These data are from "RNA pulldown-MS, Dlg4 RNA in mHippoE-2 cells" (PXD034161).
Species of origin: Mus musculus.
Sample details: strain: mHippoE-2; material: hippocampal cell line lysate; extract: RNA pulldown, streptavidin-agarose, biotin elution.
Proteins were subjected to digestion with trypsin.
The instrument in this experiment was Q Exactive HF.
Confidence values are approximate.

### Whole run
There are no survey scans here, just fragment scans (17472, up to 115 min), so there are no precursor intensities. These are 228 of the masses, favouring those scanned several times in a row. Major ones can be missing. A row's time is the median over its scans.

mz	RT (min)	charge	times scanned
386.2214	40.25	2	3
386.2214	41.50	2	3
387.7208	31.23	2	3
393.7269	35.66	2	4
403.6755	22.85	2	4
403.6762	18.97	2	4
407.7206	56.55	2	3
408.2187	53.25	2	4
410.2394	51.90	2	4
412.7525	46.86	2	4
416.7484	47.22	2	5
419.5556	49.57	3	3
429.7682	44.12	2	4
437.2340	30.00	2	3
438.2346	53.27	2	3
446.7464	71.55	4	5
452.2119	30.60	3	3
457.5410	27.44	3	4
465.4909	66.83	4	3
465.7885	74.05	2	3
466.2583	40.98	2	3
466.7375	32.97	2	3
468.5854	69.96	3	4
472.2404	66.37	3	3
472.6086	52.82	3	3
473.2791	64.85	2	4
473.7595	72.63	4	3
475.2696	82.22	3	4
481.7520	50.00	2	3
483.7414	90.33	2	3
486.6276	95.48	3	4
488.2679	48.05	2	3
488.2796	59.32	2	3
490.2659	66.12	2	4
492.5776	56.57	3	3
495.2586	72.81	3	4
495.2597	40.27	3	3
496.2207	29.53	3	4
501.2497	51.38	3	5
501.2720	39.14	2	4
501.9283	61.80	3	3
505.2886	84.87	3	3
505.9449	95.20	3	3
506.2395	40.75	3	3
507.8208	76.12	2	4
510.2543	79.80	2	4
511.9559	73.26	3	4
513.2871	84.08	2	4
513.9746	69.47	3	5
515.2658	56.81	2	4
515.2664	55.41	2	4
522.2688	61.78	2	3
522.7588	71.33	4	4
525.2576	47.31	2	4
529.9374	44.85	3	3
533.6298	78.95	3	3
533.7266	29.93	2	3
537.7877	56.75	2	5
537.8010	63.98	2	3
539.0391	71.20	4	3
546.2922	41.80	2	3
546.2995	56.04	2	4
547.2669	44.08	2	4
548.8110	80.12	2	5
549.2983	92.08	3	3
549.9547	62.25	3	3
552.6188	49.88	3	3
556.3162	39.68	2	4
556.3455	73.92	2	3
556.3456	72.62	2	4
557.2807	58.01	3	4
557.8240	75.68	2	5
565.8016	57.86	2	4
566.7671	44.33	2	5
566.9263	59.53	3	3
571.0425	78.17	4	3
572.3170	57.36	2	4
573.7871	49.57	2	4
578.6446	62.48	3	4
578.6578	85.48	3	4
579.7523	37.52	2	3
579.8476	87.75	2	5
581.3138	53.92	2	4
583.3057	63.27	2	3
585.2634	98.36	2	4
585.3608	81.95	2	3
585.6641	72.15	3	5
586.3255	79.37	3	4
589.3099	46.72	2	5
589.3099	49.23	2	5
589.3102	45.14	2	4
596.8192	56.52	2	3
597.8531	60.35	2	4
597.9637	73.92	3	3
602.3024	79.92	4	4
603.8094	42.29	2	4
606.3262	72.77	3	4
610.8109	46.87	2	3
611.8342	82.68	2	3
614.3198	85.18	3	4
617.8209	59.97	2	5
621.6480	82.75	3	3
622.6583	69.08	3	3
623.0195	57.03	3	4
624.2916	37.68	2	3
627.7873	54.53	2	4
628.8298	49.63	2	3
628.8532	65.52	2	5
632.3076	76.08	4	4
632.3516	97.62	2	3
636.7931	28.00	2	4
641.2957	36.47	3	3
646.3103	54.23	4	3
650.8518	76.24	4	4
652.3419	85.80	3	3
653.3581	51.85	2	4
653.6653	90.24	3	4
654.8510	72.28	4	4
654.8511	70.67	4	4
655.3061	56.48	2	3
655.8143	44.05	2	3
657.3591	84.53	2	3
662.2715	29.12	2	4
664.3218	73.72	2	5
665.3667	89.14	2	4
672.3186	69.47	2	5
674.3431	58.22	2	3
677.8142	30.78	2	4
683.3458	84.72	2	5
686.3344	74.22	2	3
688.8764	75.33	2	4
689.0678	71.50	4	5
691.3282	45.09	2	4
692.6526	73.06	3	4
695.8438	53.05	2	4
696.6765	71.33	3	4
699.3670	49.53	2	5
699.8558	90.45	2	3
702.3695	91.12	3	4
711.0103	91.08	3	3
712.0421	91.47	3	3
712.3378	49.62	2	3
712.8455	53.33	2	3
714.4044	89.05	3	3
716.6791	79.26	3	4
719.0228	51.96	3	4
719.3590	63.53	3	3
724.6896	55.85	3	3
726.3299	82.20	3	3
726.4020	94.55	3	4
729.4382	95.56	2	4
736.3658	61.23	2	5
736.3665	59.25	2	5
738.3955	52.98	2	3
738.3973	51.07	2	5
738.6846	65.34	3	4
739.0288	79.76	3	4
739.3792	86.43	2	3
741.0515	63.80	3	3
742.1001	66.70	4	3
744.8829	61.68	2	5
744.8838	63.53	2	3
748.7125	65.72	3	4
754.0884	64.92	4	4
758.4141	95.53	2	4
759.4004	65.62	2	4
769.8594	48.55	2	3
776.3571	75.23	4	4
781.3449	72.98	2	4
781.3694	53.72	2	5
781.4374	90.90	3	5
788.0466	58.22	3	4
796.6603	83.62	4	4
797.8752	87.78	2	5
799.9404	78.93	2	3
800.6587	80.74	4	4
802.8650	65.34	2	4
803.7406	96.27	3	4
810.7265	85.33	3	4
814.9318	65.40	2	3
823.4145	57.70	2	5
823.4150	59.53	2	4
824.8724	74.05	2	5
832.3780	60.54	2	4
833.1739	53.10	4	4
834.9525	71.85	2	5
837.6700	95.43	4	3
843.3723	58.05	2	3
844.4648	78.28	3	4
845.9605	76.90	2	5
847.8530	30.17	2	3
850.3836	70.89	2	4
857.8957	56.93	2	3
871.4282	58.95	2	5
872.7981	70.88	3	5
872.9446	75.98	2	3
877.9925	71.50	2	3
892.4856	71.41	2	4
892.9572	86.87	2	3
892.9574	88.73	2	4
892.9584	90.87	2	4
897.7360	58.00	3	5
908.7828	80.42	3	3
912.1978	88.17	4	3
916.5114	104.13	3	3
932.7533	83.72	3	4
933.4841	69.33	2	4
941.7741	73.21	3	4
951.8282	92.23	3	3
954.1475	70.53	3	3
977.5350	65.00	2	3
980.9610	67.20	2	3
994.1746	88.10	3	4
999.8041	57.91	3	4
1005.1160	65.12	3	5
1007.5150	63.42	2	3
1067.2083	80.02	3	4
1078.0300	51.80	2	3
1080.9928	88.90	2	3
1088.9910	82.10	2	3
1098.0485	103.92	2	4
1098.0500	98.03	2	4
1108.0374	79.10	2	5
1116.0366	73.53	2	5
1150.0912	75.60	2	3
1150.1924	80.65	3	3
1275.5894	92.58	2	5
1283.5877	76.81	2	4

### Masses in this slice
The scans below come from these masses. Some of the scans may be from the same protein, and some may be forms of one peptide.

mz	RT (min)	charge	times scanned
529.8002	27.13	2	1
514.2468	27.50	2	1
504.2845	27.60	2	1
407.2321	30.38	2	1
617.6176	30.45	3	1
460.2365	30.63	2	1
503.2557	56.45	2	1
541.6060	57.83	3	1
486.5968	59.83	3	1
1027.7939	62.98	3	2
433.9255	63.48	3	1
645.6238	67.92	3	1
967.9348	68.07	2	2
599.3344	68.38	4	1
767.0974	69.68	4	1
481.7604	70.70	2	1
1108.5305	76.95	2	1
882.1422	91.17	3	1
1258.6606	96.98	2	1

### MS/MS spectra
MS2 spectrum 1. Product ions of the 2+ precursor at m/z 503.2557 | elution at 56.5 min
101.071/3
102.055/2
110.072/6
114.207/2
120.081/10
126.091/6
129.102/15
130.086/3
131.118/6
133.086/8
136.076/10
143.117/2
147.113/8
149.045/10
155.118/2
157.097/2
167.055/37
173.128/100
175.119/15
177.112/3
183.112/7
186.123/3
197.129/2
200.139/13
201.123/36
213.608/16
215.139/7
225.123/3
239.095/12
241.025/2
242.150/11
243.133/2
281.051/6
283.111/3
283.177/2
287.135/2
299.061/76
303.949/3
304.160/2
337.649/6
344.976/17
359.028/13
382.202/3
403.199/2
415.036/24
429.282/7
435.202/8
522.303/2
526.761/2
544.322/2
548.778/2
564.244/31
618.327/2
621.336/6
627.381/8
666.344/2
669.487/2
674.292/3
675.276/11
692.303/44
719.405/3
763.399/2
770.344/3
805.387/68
Assignments: 173.13 [a2], 805.39 [y6], 692.30 [y5], 201.12 [b2], 564.24 [y4], 175.12 [y1], 675.28 [y5-17], 242.15 [int LQ], 435.20 [y3], 183.11 [b2-18], 337.65 [y5-18^2+], 674.29 [y5-18], 101.07 [immonium Q], 304.16 [y2], 287.14 [y2-17], 102.06 [immonium E], 403.20 [y6^2+]
Peptide call: SILQEMER
Match confidence: near certain, 99%

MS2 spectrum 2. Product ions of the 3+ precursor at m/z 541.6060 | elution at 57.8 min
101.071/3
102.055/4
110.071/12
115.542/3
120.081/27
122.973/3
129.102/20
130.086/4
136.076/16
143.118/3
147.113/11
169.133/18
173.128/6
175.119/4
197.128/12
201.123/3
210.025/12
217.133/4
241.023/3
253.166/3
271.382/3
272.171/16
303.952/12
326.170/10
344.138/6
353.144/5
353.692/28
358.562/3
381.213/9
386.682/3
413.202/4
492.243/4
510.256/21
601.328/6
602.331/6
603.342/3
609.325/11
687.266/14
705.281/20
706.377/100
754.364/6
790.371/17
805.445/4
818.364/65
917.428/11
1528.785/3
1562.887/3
Assignments: 706.38 [y6], 818.36 [b7], 353.69 [y6^2+], 120.08 [immonium F], 510.26 [y4], 705.28 [b6], 129.10 [y1-18], 169.13 [int VP-28], 790.37 [a7], 687.27 [b6-18], 197.13 [int VP], 917.43 [b8], 147.11 [y1], 609.33 [y5], 326.17 [int PVE], 381.21 [y3], 344.14 [b6-18^2+], 754.36 [b7-64], 173.13 [int SL-28], 353.14 [b6^2+], 805.45 [y7], 130.09 [y1-17], 492.24 [y4-18], 102.06 [immonium E], 413.20 [int PVES], 201.12 [int SL]
Peptide call: M[+15.9949]RPC[+57.0215]GSLVPVESFK
Match confidence: near certain, 99%

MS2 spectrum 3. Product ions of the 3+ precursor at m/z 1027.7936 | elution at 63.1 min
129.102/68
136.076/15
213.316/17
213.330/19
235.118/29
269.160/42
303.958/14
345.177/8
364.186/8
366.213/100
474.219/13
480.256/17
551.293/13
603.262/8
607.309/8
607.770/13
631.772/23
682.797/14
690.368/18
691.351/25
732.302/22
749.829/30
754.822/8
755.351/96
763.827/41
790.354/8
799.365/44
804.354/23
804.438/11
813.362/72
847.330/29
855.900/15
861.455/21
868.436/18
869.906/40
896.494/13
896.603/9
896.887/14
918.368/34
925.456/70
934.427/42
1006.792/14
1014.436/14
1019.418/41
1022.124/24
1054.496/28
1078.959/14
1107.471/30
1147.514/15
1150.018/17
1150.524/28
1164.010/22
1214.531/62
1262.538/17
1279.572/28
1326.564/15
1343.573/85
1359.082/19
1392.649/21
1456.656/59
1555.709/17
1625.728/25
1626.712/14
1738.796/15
Assignments: 366.21 [y3], 755.35 [y7], 1343.57 [y12], 813.36 [b14^2+], 925.46 [y9], 1214.53 [y11], 1456.66 [y13], 934.43 [b16^2+], 269.16 [y2], 763.83 [b13^2+], 1019.42 [b9], 869.91 [b15^2+], 918.37 [b8], 1107.47 [b19^2+], 235.12 [int PH], 847.33 [b7], 1054.50 [y10], 1150.52 [y11-64], 1279.57 [y12-64], 1625.73 [b14], 691.35 [y7-64], 1022.12 [prec-17^3+], 804.35 [b14-18^2+], 631.77 [b11^2+], 1164.01 [b20^2+], 732.30 [b6], 1392.65 [y13-64], 861.46 [y9-64], 868.44 [y8], 1555.71 [y14], 1262.54 [b11], 480.26 [y4], 1738.80 [b15], 1147.51 [b10], 136.08 [immonium Y], 1078.96 [b18^2+], 1014.44 [b17^2+], 551.29 [y5], 607.77 [y11^2+], 474.22 [b4], 804.44 [y8-64], 364.19 [int TYV], 345.18 [b3], 603.26 [b5], 754.82 [b13-18^2+]
Peptide call: KSEEEEDATKDTYVIEC[+57.0215]EGIGM[+15.9949]ANPHL
Match confidence: near certain, 99%

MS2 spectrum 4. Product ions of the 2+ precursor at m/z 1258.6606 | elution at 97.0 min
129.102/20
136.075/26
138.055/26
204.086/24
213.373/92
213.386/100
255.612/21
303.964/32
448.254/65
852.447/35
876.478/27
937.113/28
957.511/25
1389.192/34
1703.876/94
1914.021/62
Assignments: 1703.88 [y16], 448.25 [y4], 1914.02 [y18], 852.45 [y16^2+], 876.48 [y8], 957.51 [y18^2+], 129.10 [y1-18]
Peptide call: SSVTDLPLPSQSTDVIISDIPFGK
Match confidence: toss-up, 60%
Close rivals: something unlisted - toss-up, 40%

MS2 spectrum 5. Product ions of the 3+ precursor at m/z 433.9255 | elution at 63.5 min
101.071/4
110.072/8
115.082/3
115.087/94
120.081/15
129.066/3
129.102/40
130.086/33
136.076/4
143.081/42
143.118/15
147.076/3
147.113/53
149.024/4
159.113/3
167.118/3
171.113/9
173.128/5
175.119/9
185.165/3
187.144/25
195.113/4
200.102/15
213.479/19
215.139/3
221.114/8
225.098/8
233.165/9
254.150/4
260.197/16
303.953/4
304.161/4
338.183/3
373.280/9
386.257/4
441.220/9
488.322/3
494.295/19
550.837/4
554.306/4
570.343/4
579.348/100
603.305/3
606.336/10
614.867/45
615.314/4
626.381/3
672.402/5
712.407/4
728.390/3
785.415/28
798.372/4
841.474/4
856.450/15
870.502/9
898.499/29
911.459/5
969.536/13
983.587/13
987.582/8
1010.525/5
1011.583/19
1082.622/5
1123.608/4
Assignments: 579.35 [y10^2+], 115.09 [a2], 147.11 [y1], 614.87 [y11^2+], 143.08 [b2], 129.10 [y1-18], 130.09 [y1-17], 187.14 [y3^2+], 494.30 [y8^2+], 260.20 [y2], 200.10 [b3], 143.12 [int GL-28], 373.28 [y3], 171.11 [int GL], 987.58 [y8], 386.26 [y6^2+], 550.84 [y9^2+], 101.07 [int AG-28], 570.34 [y10-18^2+], 129.07 [int AG], 215.14 [int LT]
Peptide call: AAGLTDRIELLK
Match confidence: near certain, 99%

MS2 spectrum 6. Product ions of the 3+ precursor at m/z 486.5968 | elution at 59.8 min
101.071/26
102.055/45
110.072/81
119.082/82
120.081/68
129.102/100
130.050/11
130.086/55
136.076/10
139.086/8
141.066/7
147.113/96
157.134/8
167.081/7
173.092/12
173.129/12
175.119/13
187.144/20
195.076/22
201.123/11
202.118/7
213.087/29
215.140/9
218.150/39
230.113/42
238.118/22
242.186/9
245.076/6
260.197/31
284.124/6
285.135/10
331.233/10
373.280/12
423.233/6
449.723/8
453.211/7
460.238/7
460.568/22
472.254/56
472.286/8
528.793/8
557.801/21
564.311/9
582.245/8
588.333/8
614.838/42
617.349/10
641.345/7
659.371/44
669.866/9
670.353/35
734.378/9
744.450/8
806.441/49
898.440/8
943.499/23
Assignments: 129.10 [y1-18], 147.11 [y1], 110.07 [immonium H], 120.08 [immonium F], 472.25 [y8^2+], 130.09 [y1-17], 806.44 [y7], 102.06 [immonium E], 659.37 [y6], 614.84 [y11^2+], 230.11 [b2], 218.15 [y2], 670.35 [y12-17^2+], 213.09 [b2-17], 101.07 [immonium Q], 943.50 [y8], 173.09 [int TA], 201.12 [y2-17], 285.14 [int HF], 331.23 [y3], 564.31 [y10^2+], 669.87 [y12-18^2+], 588.33 [y5], 528.79 [y9^2+], 202.12 [a2], 423.23 [int TAIH]
Peptide call: TQTAIHFAEQLAK
Match confidence: near certain, 99%

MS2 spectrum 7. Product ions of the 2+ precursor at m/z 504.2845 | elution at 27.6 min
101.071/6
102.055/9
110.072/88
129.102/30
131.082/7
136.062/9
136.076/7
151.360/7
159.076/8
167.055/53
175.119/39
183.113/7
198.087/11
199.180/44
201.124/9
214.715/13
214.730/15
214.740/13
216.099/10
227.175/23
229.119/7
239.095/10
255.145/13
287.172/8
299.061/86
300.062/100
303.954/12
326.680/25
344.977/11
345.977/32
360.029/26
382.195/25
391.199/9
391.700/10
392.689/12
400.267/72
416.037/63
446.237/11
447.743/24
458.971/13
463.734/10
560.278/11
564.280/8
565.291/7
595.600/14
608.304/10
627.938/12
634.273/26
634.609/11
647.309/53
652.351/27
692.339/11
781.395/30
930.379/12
Assignments: 110.07 [immonium H], 400.27 [y3], 199.18 [a2], 175.12 [y1], 781.40 [y6], 652.35 [y5], 382.20 [y6-18^2+], 326.68 [y5^2+], 447.74 [y7^2+], 227.18 [b2], 608.30 [b5], 391.20 [y6^2+], 102.06 [immonium E]
Peptide call: LLEHDPKR
Match confidence: near certain, 98%

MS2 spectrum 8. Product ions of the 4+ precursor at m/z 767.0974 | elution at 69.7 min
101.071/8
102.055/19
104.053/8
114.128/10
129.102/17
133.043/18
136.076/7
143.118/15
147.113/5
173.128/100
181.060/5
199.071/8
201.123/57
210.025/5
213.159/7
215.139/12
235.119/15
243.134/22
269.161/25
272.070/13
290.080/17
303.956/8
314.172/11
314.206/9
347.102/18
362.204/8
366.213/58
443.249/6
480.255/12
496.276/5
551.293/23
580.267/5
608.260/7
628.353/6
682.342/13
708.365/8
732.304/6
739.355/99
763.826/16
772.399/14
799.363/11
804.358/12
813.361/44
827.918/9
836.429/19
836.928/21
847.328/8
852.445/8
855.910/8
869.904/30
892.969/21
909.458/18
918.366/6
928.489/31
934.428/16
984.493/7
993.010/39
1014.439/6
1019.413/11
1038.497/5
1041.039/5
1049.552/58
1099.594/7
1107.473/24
Compared with scan 3, the neutral mass is about 16.00 Da lighter. Shared peaks include that scan's b15^2+, b16^2+, b17^2+, b19^2+, y2, y3, y4 and y5. Shifted by that mass: that scan's y7 to 739.36, y8 to 852.45, y9 to 909.46, y10 to 1038.50.
Assignments: 739.36 [y7], 366.21 [y3], 813.36 [b14^2+], 869.90 [b15^2+], 269.16 [y2], 1107.47 [b19^2+], 551.29 [y5], 243.13 [int IE], 102.06 [immonium E], 133.04 [immonium C(cam)], 909.46 [y9], 347.10 [int C[+57.0215]EG], 290.08 [int EC[+57.0215]], 934.43 [b16^2+], 763.83 [b13^2+], 235.12 [int PH], 272.07 [int EC[+57.0215]-18], 480.26 [y4], 215.14 [int IE-28], 804.36 [b14-18^2+], 1019.41 [b9], 852.45 [y8], 847.33 [b7], 104.05 [immonium M], 136.08 [immonium Y], 213.16 [int VI], 918.37 [b8], 1014.44 [b17^2+], 732.30 [b6], 1038.50 [y10], 580.27 [b15^3+]
Peptide call: KSEEEEDATKDTYVIEC[+57.0215]EGIGMANPHL
Match confidence: near certain, 99%
Probable second peptide in the scan: TVLEALQQC[+57.0215]RPSPELTLSQK (3+), giving 147.11 [y1], 201.12 [b2], 314.21 [b3], 362.20 [y3], 443.25 [b4], 1099.59 [y10]

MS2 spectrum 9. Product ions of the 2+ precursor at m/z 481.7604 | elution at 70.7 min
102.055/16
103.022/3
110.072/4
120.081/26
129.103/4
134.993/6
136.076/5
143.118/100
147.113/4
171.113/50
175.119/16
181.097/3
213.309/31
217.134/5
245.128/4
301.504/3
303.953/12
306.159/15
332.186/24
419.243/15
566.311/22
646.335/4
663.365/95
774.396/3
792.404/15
Assignments: 143.12 [a2], 663.37 [y5], 171.11 [b2], 120.08 [immonium F], 332.19 [y5^2+], 566.31 [y4], 102.06 [immonium E], 175.12 [y1], 792.40 [y6], 306.16 [y2], 419.24 [y3], 217.13 [int PF-28], 245.13 [int PF], 646.34 [y5-17], 774.40 [y6-18]
Peptide call: GLEPFLMR
Match confidence: near certain, 99%

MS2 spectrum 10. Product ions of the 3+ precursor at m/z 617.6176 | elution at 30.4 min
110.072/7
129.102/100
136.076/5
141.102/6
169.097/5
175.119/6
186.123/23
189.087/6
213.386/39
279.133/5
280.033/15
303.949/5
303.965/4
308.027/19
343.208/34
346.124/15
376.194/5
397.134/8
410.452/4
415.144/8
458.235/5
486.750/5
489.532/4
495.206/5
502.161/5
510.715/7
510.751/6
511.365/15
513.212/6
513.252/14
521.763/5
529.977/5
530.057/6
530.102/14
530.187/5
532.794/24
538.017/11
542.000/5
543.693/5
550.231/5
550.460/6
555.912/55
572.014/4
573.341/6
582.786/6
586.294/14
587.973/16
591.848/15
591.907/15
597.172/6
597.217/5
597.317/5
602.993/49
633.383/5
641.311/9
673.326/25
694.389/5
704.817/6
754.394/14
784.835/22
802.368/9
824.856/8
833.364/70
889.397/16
Assignments: 833.36 [y13^2+], 555.91 [y13^3+], 186.12 [b2], 784.84 [y12^2+], 754.39 [y6], 513.25 [y4], 641.31 [y5], 824.86 [y13-17^2+], 110.07 [immonium H], 175.12 [y1], 582.79 [y9^2+], 704.82 [y11^2+], 169.10 [b2-17], 376.19 [y3], 502.16 [int PC[+57.0215]ED]
Peptide call: GKPC[+57.0215]EDHC[+57.0215]ILQHSNR
Match confidence: near certain, 99%

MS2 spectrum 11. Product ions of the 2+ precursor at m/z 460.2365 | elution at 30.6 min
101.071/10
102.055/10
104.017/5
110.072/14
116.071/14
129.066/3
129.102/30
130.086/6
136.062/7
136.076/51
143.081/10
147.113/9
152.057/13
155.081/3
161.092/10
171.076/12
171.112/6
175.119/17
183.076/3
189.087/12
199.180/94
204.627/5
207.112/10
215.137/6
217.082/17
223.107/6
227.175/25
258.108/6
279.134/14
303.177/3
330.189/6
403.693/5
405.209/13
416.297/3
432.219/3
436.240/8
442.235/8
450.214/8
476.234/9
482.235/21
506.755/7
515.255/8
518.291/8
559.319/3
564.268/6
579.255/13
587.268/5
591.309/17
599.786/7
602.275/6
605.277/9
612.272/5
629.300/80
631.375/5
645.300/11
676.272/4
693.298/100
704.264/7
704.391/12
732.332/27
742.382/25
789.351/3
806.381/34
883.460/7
Assignments: 693.30 [y5], 199.18 [a2], 629.30 [y5-64], 806.38 [y6], 742.38 [y6-64], 227.18 [b2], 175.12 [y1], 579.26 [y4], 101.07 [immonium Q], 102.06 [immonium E], 450.21 [y3], 515.26 [y4-64], 403.69 [y6^2+], 676.27 [y5-17], 303.18 [y2], 789.35 [y6-17]
Peptide call: ILNEM[+15.9949]QR
Match confidence: near certain, 99%

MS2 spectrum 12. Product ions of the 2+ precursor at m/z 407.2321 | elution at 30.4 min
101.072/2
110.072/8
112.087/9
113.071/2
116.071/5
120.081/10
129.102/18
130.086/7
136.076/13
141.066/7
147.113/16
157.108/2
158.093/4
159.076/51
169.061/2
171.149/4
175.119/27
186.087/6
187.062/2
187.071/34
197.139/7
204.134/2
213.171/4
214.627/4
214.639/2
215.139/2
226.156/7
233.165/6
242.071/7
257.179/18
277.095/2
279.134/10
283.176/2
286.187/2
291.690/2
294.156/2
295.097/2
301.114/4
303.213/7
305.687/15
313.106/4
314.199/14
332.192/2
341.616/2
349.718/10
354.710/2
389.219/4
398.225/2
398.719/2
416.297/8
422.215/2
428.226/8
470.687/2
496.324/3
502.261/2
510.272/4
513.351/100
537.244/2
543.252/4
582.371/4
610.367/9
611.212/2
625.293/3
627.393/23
Assignments: 513.35 [y4], 159.08 [a2], 187.07 [b2], 175.12 [y1], 627.39 [y5], 257.18 [y4^2+], 305.69 [y5-17^2+], 314.20 [y5^2+], 349.72 [y6^2+], 112.09 [immonium R-17], 610.37 [y5-17], 416.30 [y3], 303.21 [y2], 186.09 [int AN], 301.11 [b3], 158.09 [y1-17], 496.32 [y4-17], 398.72 [prec-17^2+], 169.06 [b2-18], 157.11 [y1-18], 286.19 [y2-17], 398.23 [prec-18^2+]
Peptide call: DANPLKR
Match confidence: near certain, 99%

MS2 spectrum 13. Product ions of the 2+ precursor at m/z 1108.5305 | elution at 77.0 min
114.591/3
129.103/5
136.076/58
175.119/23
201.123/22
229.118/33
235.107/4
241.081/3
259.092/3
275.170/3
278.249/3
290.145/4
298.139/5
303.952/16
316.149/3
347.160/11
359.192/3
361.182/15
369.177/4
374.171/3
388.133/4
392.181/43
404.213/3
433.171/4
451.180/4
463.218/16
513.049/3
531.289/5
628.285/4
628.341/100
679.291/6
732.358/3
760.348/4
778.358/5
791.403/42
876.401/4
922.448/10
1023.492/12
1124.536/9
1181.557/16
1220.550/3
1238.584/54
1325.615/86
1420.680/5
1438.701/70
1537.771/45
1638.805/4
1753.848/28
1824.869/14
Assignments: -
Peptide call: no reliable match

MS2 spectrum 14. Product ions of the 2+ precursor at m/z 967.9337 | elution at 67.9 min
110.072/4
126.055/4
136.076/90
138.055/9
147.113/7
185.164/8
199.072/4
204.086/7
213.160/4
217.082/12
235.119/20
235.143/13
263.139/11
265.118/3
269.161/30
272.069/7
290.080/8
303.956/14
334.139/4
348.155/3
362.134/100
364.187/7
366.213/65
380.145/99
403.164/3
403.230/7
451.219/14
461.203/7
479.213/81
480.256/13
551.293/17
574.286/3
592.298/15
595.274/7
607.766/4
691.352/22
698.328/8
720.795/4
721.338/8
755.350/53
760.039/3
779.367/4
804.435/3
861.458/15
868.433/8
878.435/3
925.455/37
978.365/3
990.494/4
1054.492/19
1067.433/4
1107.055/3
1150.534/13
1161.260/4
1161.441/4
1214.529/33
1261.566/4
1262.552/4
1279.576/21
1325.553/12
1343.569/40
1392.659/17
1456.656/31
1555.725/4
Compared with scan 3, this peptide measures about 1146.51 Da lighter. Shared peaks include scan 3's y8, y9, y10, y11, y11^2+, y12, y13 and y14. Shifted by that mass: scan 3's b14 to 479.21 (b4 here), b15 to 592.30 (b5 here).
Assignments: 362.13 [b3-18], 380.15 [b3], 136.08 [immonium Y], 479.21 [b4], 366.21 [y3], 755.35 [y7], 1343.57 [y12], 925.46 [y9], 1214.53 [y11], 1456.66 [y13], 269.16 [y2], 691.35 [y7-64], 1279.58 [y12-64], 235.12 [int PH], 1054.49 [y10], 1392.66 [y13-64], 551.29 [y5], 592.30 [b5], 861.46 [y9-64], 451.22 [a4], 235.14 [int YV-28], 1150.53 [y11-64], 480.26 [y4], 1325.55 [y12-18], 217.08 [b2], 263.14 [int YV], 698.33 [y6], 721.34 [b6], 290.08 [int EC[+57.0215]], 868.43 [y8], 185.16 [int VI-28], 461.20 [b4-18], 272.07 [int EC[+57.0215]-18], 364.19 [int TYV], 990.49 [y10-64], 199.07 [b2-18], 213.16 [int VI], 110.07 [immonium H], 607.77 [y11^2+], 1555.73 [y14], 1067.43 [b9], 804.44 [y8-64], 403.16 [int IEC[+57.0215]], 265.12 [int TY], 574.29 [b5-18]
Peptide call: DTYVIEC[+57.0215]EGIGM[+15.9949]ANPHL
Match confidence: near certain, 99%

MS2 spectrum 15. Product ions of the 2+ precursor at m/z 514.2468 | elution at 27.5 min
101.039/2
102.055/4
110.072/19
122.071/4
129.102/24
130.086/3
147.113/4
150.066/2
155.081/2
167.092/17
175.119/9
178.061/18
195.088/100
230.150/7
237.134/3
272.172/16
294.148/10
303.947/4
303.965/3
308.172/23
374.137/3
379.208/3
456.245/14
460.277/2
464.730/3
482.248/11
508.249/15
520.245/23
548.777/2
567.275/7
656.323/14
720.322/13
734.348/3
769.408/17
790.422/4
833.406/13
Assignments: 195.09 [b2], 129.10 [y1-18], 308.17 [b3], 520.25 [y4], 110.07 [immonium H], 769.41 [y7-64], 167.09 [a2], 508.25 [b5], 456.25 [y4-64], 656.32 [y6-64], 833.41 [y7], 720.32 [y6], 482.25 [prec-64^2+], 294.15 [y2], 230.15 [y2-64], 102.06 [immonium E], 147.11 [y1], 130.09 [y1-17], 379.21 [b4], 734.35 [b7], 374.14 [int PEM[+15.9949]]
Peptide call: GHIAEPEM[+15.9949]K
Match confidence: near certain, 99%

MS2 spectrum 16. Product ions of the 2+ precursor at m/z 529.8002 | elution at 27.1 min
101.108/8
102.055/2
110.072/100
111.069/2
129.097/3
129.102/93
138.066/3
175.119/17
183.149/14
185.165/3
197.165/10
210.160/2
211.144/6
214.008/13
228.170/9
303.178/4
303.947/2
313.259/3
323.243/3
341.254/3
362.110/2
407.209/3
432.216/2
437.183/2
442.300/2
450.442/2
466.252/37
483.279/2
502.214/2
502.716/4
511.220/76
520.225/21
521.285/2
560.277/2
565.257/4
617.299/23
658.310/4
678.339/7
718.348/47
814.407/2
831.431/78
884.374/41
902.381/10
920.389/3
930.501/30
Assignments: 831.43 [y8], 718.35 [y7], 930.50 [y9], 617.30 [y6], 175.12 [y1], 228.17 [b2], 101.11 [a1], 211.14 [b2-17], 303.18 [y3], 341.25 [b3], 323.24 [b3-18], 313.26 [a3], 407.21 [y8-18^2+], 521.29 [prec-17^2+], 210.16 [b2-18], 560.28 [y5], 442.30 [b4], 102.06 [immonium E], 432.22 [y4], 814.41 [y8-17]
Peptide call: KVITGQEAGR
Match confidence: near certain, 99%

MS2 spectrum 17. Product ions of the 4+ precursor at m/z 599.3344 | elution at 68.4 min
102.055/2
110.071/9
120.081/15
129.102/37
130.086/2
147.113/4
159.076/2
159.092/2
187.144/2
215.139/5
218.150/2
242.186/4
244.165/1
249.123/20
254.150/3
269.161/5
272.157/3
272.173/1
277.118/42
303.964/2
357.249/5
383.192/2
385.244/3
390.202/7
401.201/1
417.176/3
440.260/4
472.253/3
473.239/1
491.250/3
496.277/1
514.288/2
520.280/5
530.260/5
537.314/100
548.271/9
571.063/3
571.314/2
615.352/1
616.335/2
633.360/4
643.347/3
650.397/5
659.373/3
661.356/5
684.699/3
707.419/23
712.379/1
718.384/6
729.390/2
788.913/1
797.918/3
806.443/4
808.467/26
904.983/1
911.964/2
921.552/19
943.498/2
Compared with scan 6, the neutral mass is about 936.54 Da heavier. The peaks in common include scan 6's y1, y2, y6, y7, y8 and y8^2+.
Assignments: 129.10 [y1-18], 120.08 [immonium F], 110.07 [immonium H], 718.38 [y20^3+], 520.28 [y9-17^2+], 661.36 [b13-17^2+], 806.44 [y7], 242.19 [b2], 147.11 [y1], 797.92 [y14^2+], 472.25 [y8^2+], 659.37 [y6], 684.70 [y19^3+], 571.06 [y21^4+], 943.50 [y8], 130.09 [y1-17], 571.31 [y5-17], 218.15 [y2], 729.39 [y13^2+], 102.06 [immonium E], 788.91 [y14-18^2+], 904.98 [y16^2+]
Peptide call: IKTGSVTLHTQTAIHFAEQLAK
Match confidence: very likely, 90%

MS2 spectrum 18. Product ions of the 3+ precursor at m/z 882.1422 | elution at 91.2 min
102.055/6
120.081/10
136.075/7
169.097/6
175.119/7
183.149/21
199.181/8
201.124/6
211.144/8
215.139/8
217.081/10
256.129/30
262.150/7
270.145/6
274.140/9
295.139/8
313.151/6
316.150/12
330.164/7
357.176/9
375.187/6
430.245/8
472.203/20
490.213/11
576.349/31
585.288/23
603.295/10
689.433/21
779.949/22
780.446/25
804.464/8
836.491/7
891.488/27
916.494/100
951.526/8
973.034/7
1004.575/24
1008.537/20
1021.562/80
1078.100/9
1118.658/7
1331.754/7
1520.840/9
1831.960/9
Assignments: 916.49 [y17^2+], 1021.56 [y19^2+], 576.35 [y5], 256.13 [b3-18], 891.49 [y8], 1004.58 [y9], 585.29 [b6-18], 183.15 [int LP-28], 689.43 [y6], 472.20 [b5-18], 316.15 [int VTD], 490.21 [b5], 217.08 [int TD], 120.08 [immonium F], 603.30 [b6], 1078.10 [y20^2+], 274.14 [b3], 1831.96 [y17], 357.18 [b4-18], 804.46 [y7], 295.14 [int PSQ-18], 430.25 [int PFGK], 211.14 [int LP], 973.03 [y18^2+], 1331.75 [y12], 330.16 [int TDL], 201.12 [int VT], 313.15 [int PSQ], 375.19 [b4]
Peptide call: SSVTDLPLPSQSTDVIISDIPFGKK
Match confidence: near certain, 99%

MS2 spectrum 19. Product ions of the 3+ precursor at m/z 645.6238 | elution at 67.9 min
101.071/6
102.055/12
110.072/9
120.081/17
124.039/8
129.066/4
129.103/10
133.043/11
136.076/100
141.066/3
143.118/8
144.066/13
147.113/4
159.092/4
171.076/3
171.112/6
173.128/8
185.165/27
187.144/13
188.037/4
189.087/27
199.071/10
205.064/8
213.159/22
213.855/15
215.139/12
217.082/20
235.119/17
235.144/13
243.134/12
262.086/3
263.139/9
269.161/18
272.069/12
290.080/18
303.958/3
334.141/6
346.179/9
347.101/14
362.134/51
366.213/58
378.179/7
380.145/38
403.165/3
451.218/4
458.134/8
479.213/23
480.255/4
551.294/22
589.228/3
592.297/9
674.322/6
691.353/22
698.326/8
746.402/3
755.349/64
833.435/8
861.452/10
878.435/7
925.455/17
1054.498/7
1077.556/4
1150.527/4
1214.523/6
Same neutral mass as scan 14, at another charge and at about the same time. Recurring here: that scan's y3, y4, y5, y6, y7, y9, y10 and y11.
Assignments: 136.08 [immonium Y], 755.35 [y7], 366.21 [y3], 362.13 [b3-18], 380.15 [b3], 189.09 [a2], 185.17 [int VI-28], 479.21 [b4], 551.29 [y5], 213.16 [int VI], 691.35 [y7-64], 217.08 [b2], 269.16 [y2], 290.08 [int EC[+57.0215]], 925.46 [y9], 235.12 [int PH], 347.10 [int C[+57.0215]EG], 235.14 [int YV-28], 272.07 [int EC[+57.0215]-18], 215.14 [int IE-28], 102.06 [immonium E], 243.13 [int IE], 133.04 [immonium C(cam)], 861.45 [y9-64], 199.07 [b2-18], 110.07 [immonium H], 263.14 [int YV], 592.30 [b5], 346.18 [y7-64^2+], 143.12 [int GI-28], 698.33 [y6], 205.06 [int GM[+15.9949]], 378.18 [y7^2+], 1054.50 [y10], 1214.52 [y11], 171.11 [int GI], 451.22 [a4], 1150.53 [y11-64], 480.26 [y4], 262.09 [int EC[+57.0215]-28], 403.17 [int IEC[+57.0215]]
Peptide call: DTYVIEC[+57.0215]EGIGM[+15.9949]ANPHL
Match confidence: near certain, 99%

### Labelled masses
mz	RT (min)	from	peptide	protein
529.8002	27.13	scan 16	KVITGQEAGR	Thumpd2
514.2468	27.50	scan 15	GHIAEPEM[+15.9949]K	Thumpd2
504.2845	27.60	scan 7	LLEHDPKR	Thumpd2
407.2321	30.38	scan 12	DANPLKR	Thumpd2
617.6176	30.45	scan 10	GKPC[+57.0215]EDHC[+57.0215]ILQHSNR	Abitram
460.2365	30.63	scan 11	ILNEM[+15.9949]QR	Thumpd2
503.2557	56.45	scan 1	SILQEMER	Thumpd2
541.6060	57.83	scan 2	M[+15.9949]RPC[+57.0215]GSLVPVESFK	Thumpd2
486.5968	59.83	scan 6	TQTAIHFAEQLAK	RtcA
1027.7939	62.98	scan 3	KSEEEEDATKDTYVIEC[+57.0215]EGIGM[+15.9949]ANPHL	RtcA
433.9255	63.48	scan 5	AAGLTDRIELLK	Thumpd2
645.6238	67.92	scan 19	DTYVIEC[+57.0215]EGIGM[+15.9949]ANPHL	RtcA
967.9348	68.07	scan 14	DTYVIEC[+57.0215]EGIGM[+15.9949]ANPHL	RtcA
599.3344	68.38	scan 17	IKTGSVTLHTQTAIHFAEQLAK	RtcA
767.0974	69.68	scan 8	KSEEEEDATKDTYVIEC[+57.0215]EGIGMANPHL	RtcA
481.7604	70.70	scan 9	GLEPFLMR	Thumpd2
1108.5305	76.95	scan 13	not assigned	-
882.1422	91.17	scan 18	SSVTDLPLPSQSTDVIISDIPFGKK	Thumpd2
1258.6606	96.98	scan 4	SSVTDLPLPSQSTDVIISDIPFGK (uncertain)	Thumpd2, if the peptide is right

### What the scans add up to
- Scans 1, 2, 5, 7, 9, 11, 12, 15, 16 and 18: 10 peptides of U6 snRNA (guanine-N(2))-methyltransferase THUMPD2 (Thumpd2, Q9CZB3). These scans cover residues 25-32, 90-96, 115-122, 129-135, 219-228, 344-380, 389-396, 430-438 and 467-480 of its 528 residues. Scan 4 may belong here too.
- Scans 3, 6, 8, 14, 17 and 19: 4 peptides of RNA 3'-terminal phosphate cyclase (RtcA, Q9D7H3). These scans cover residues 312-333 and 340-366 of its 366 residues.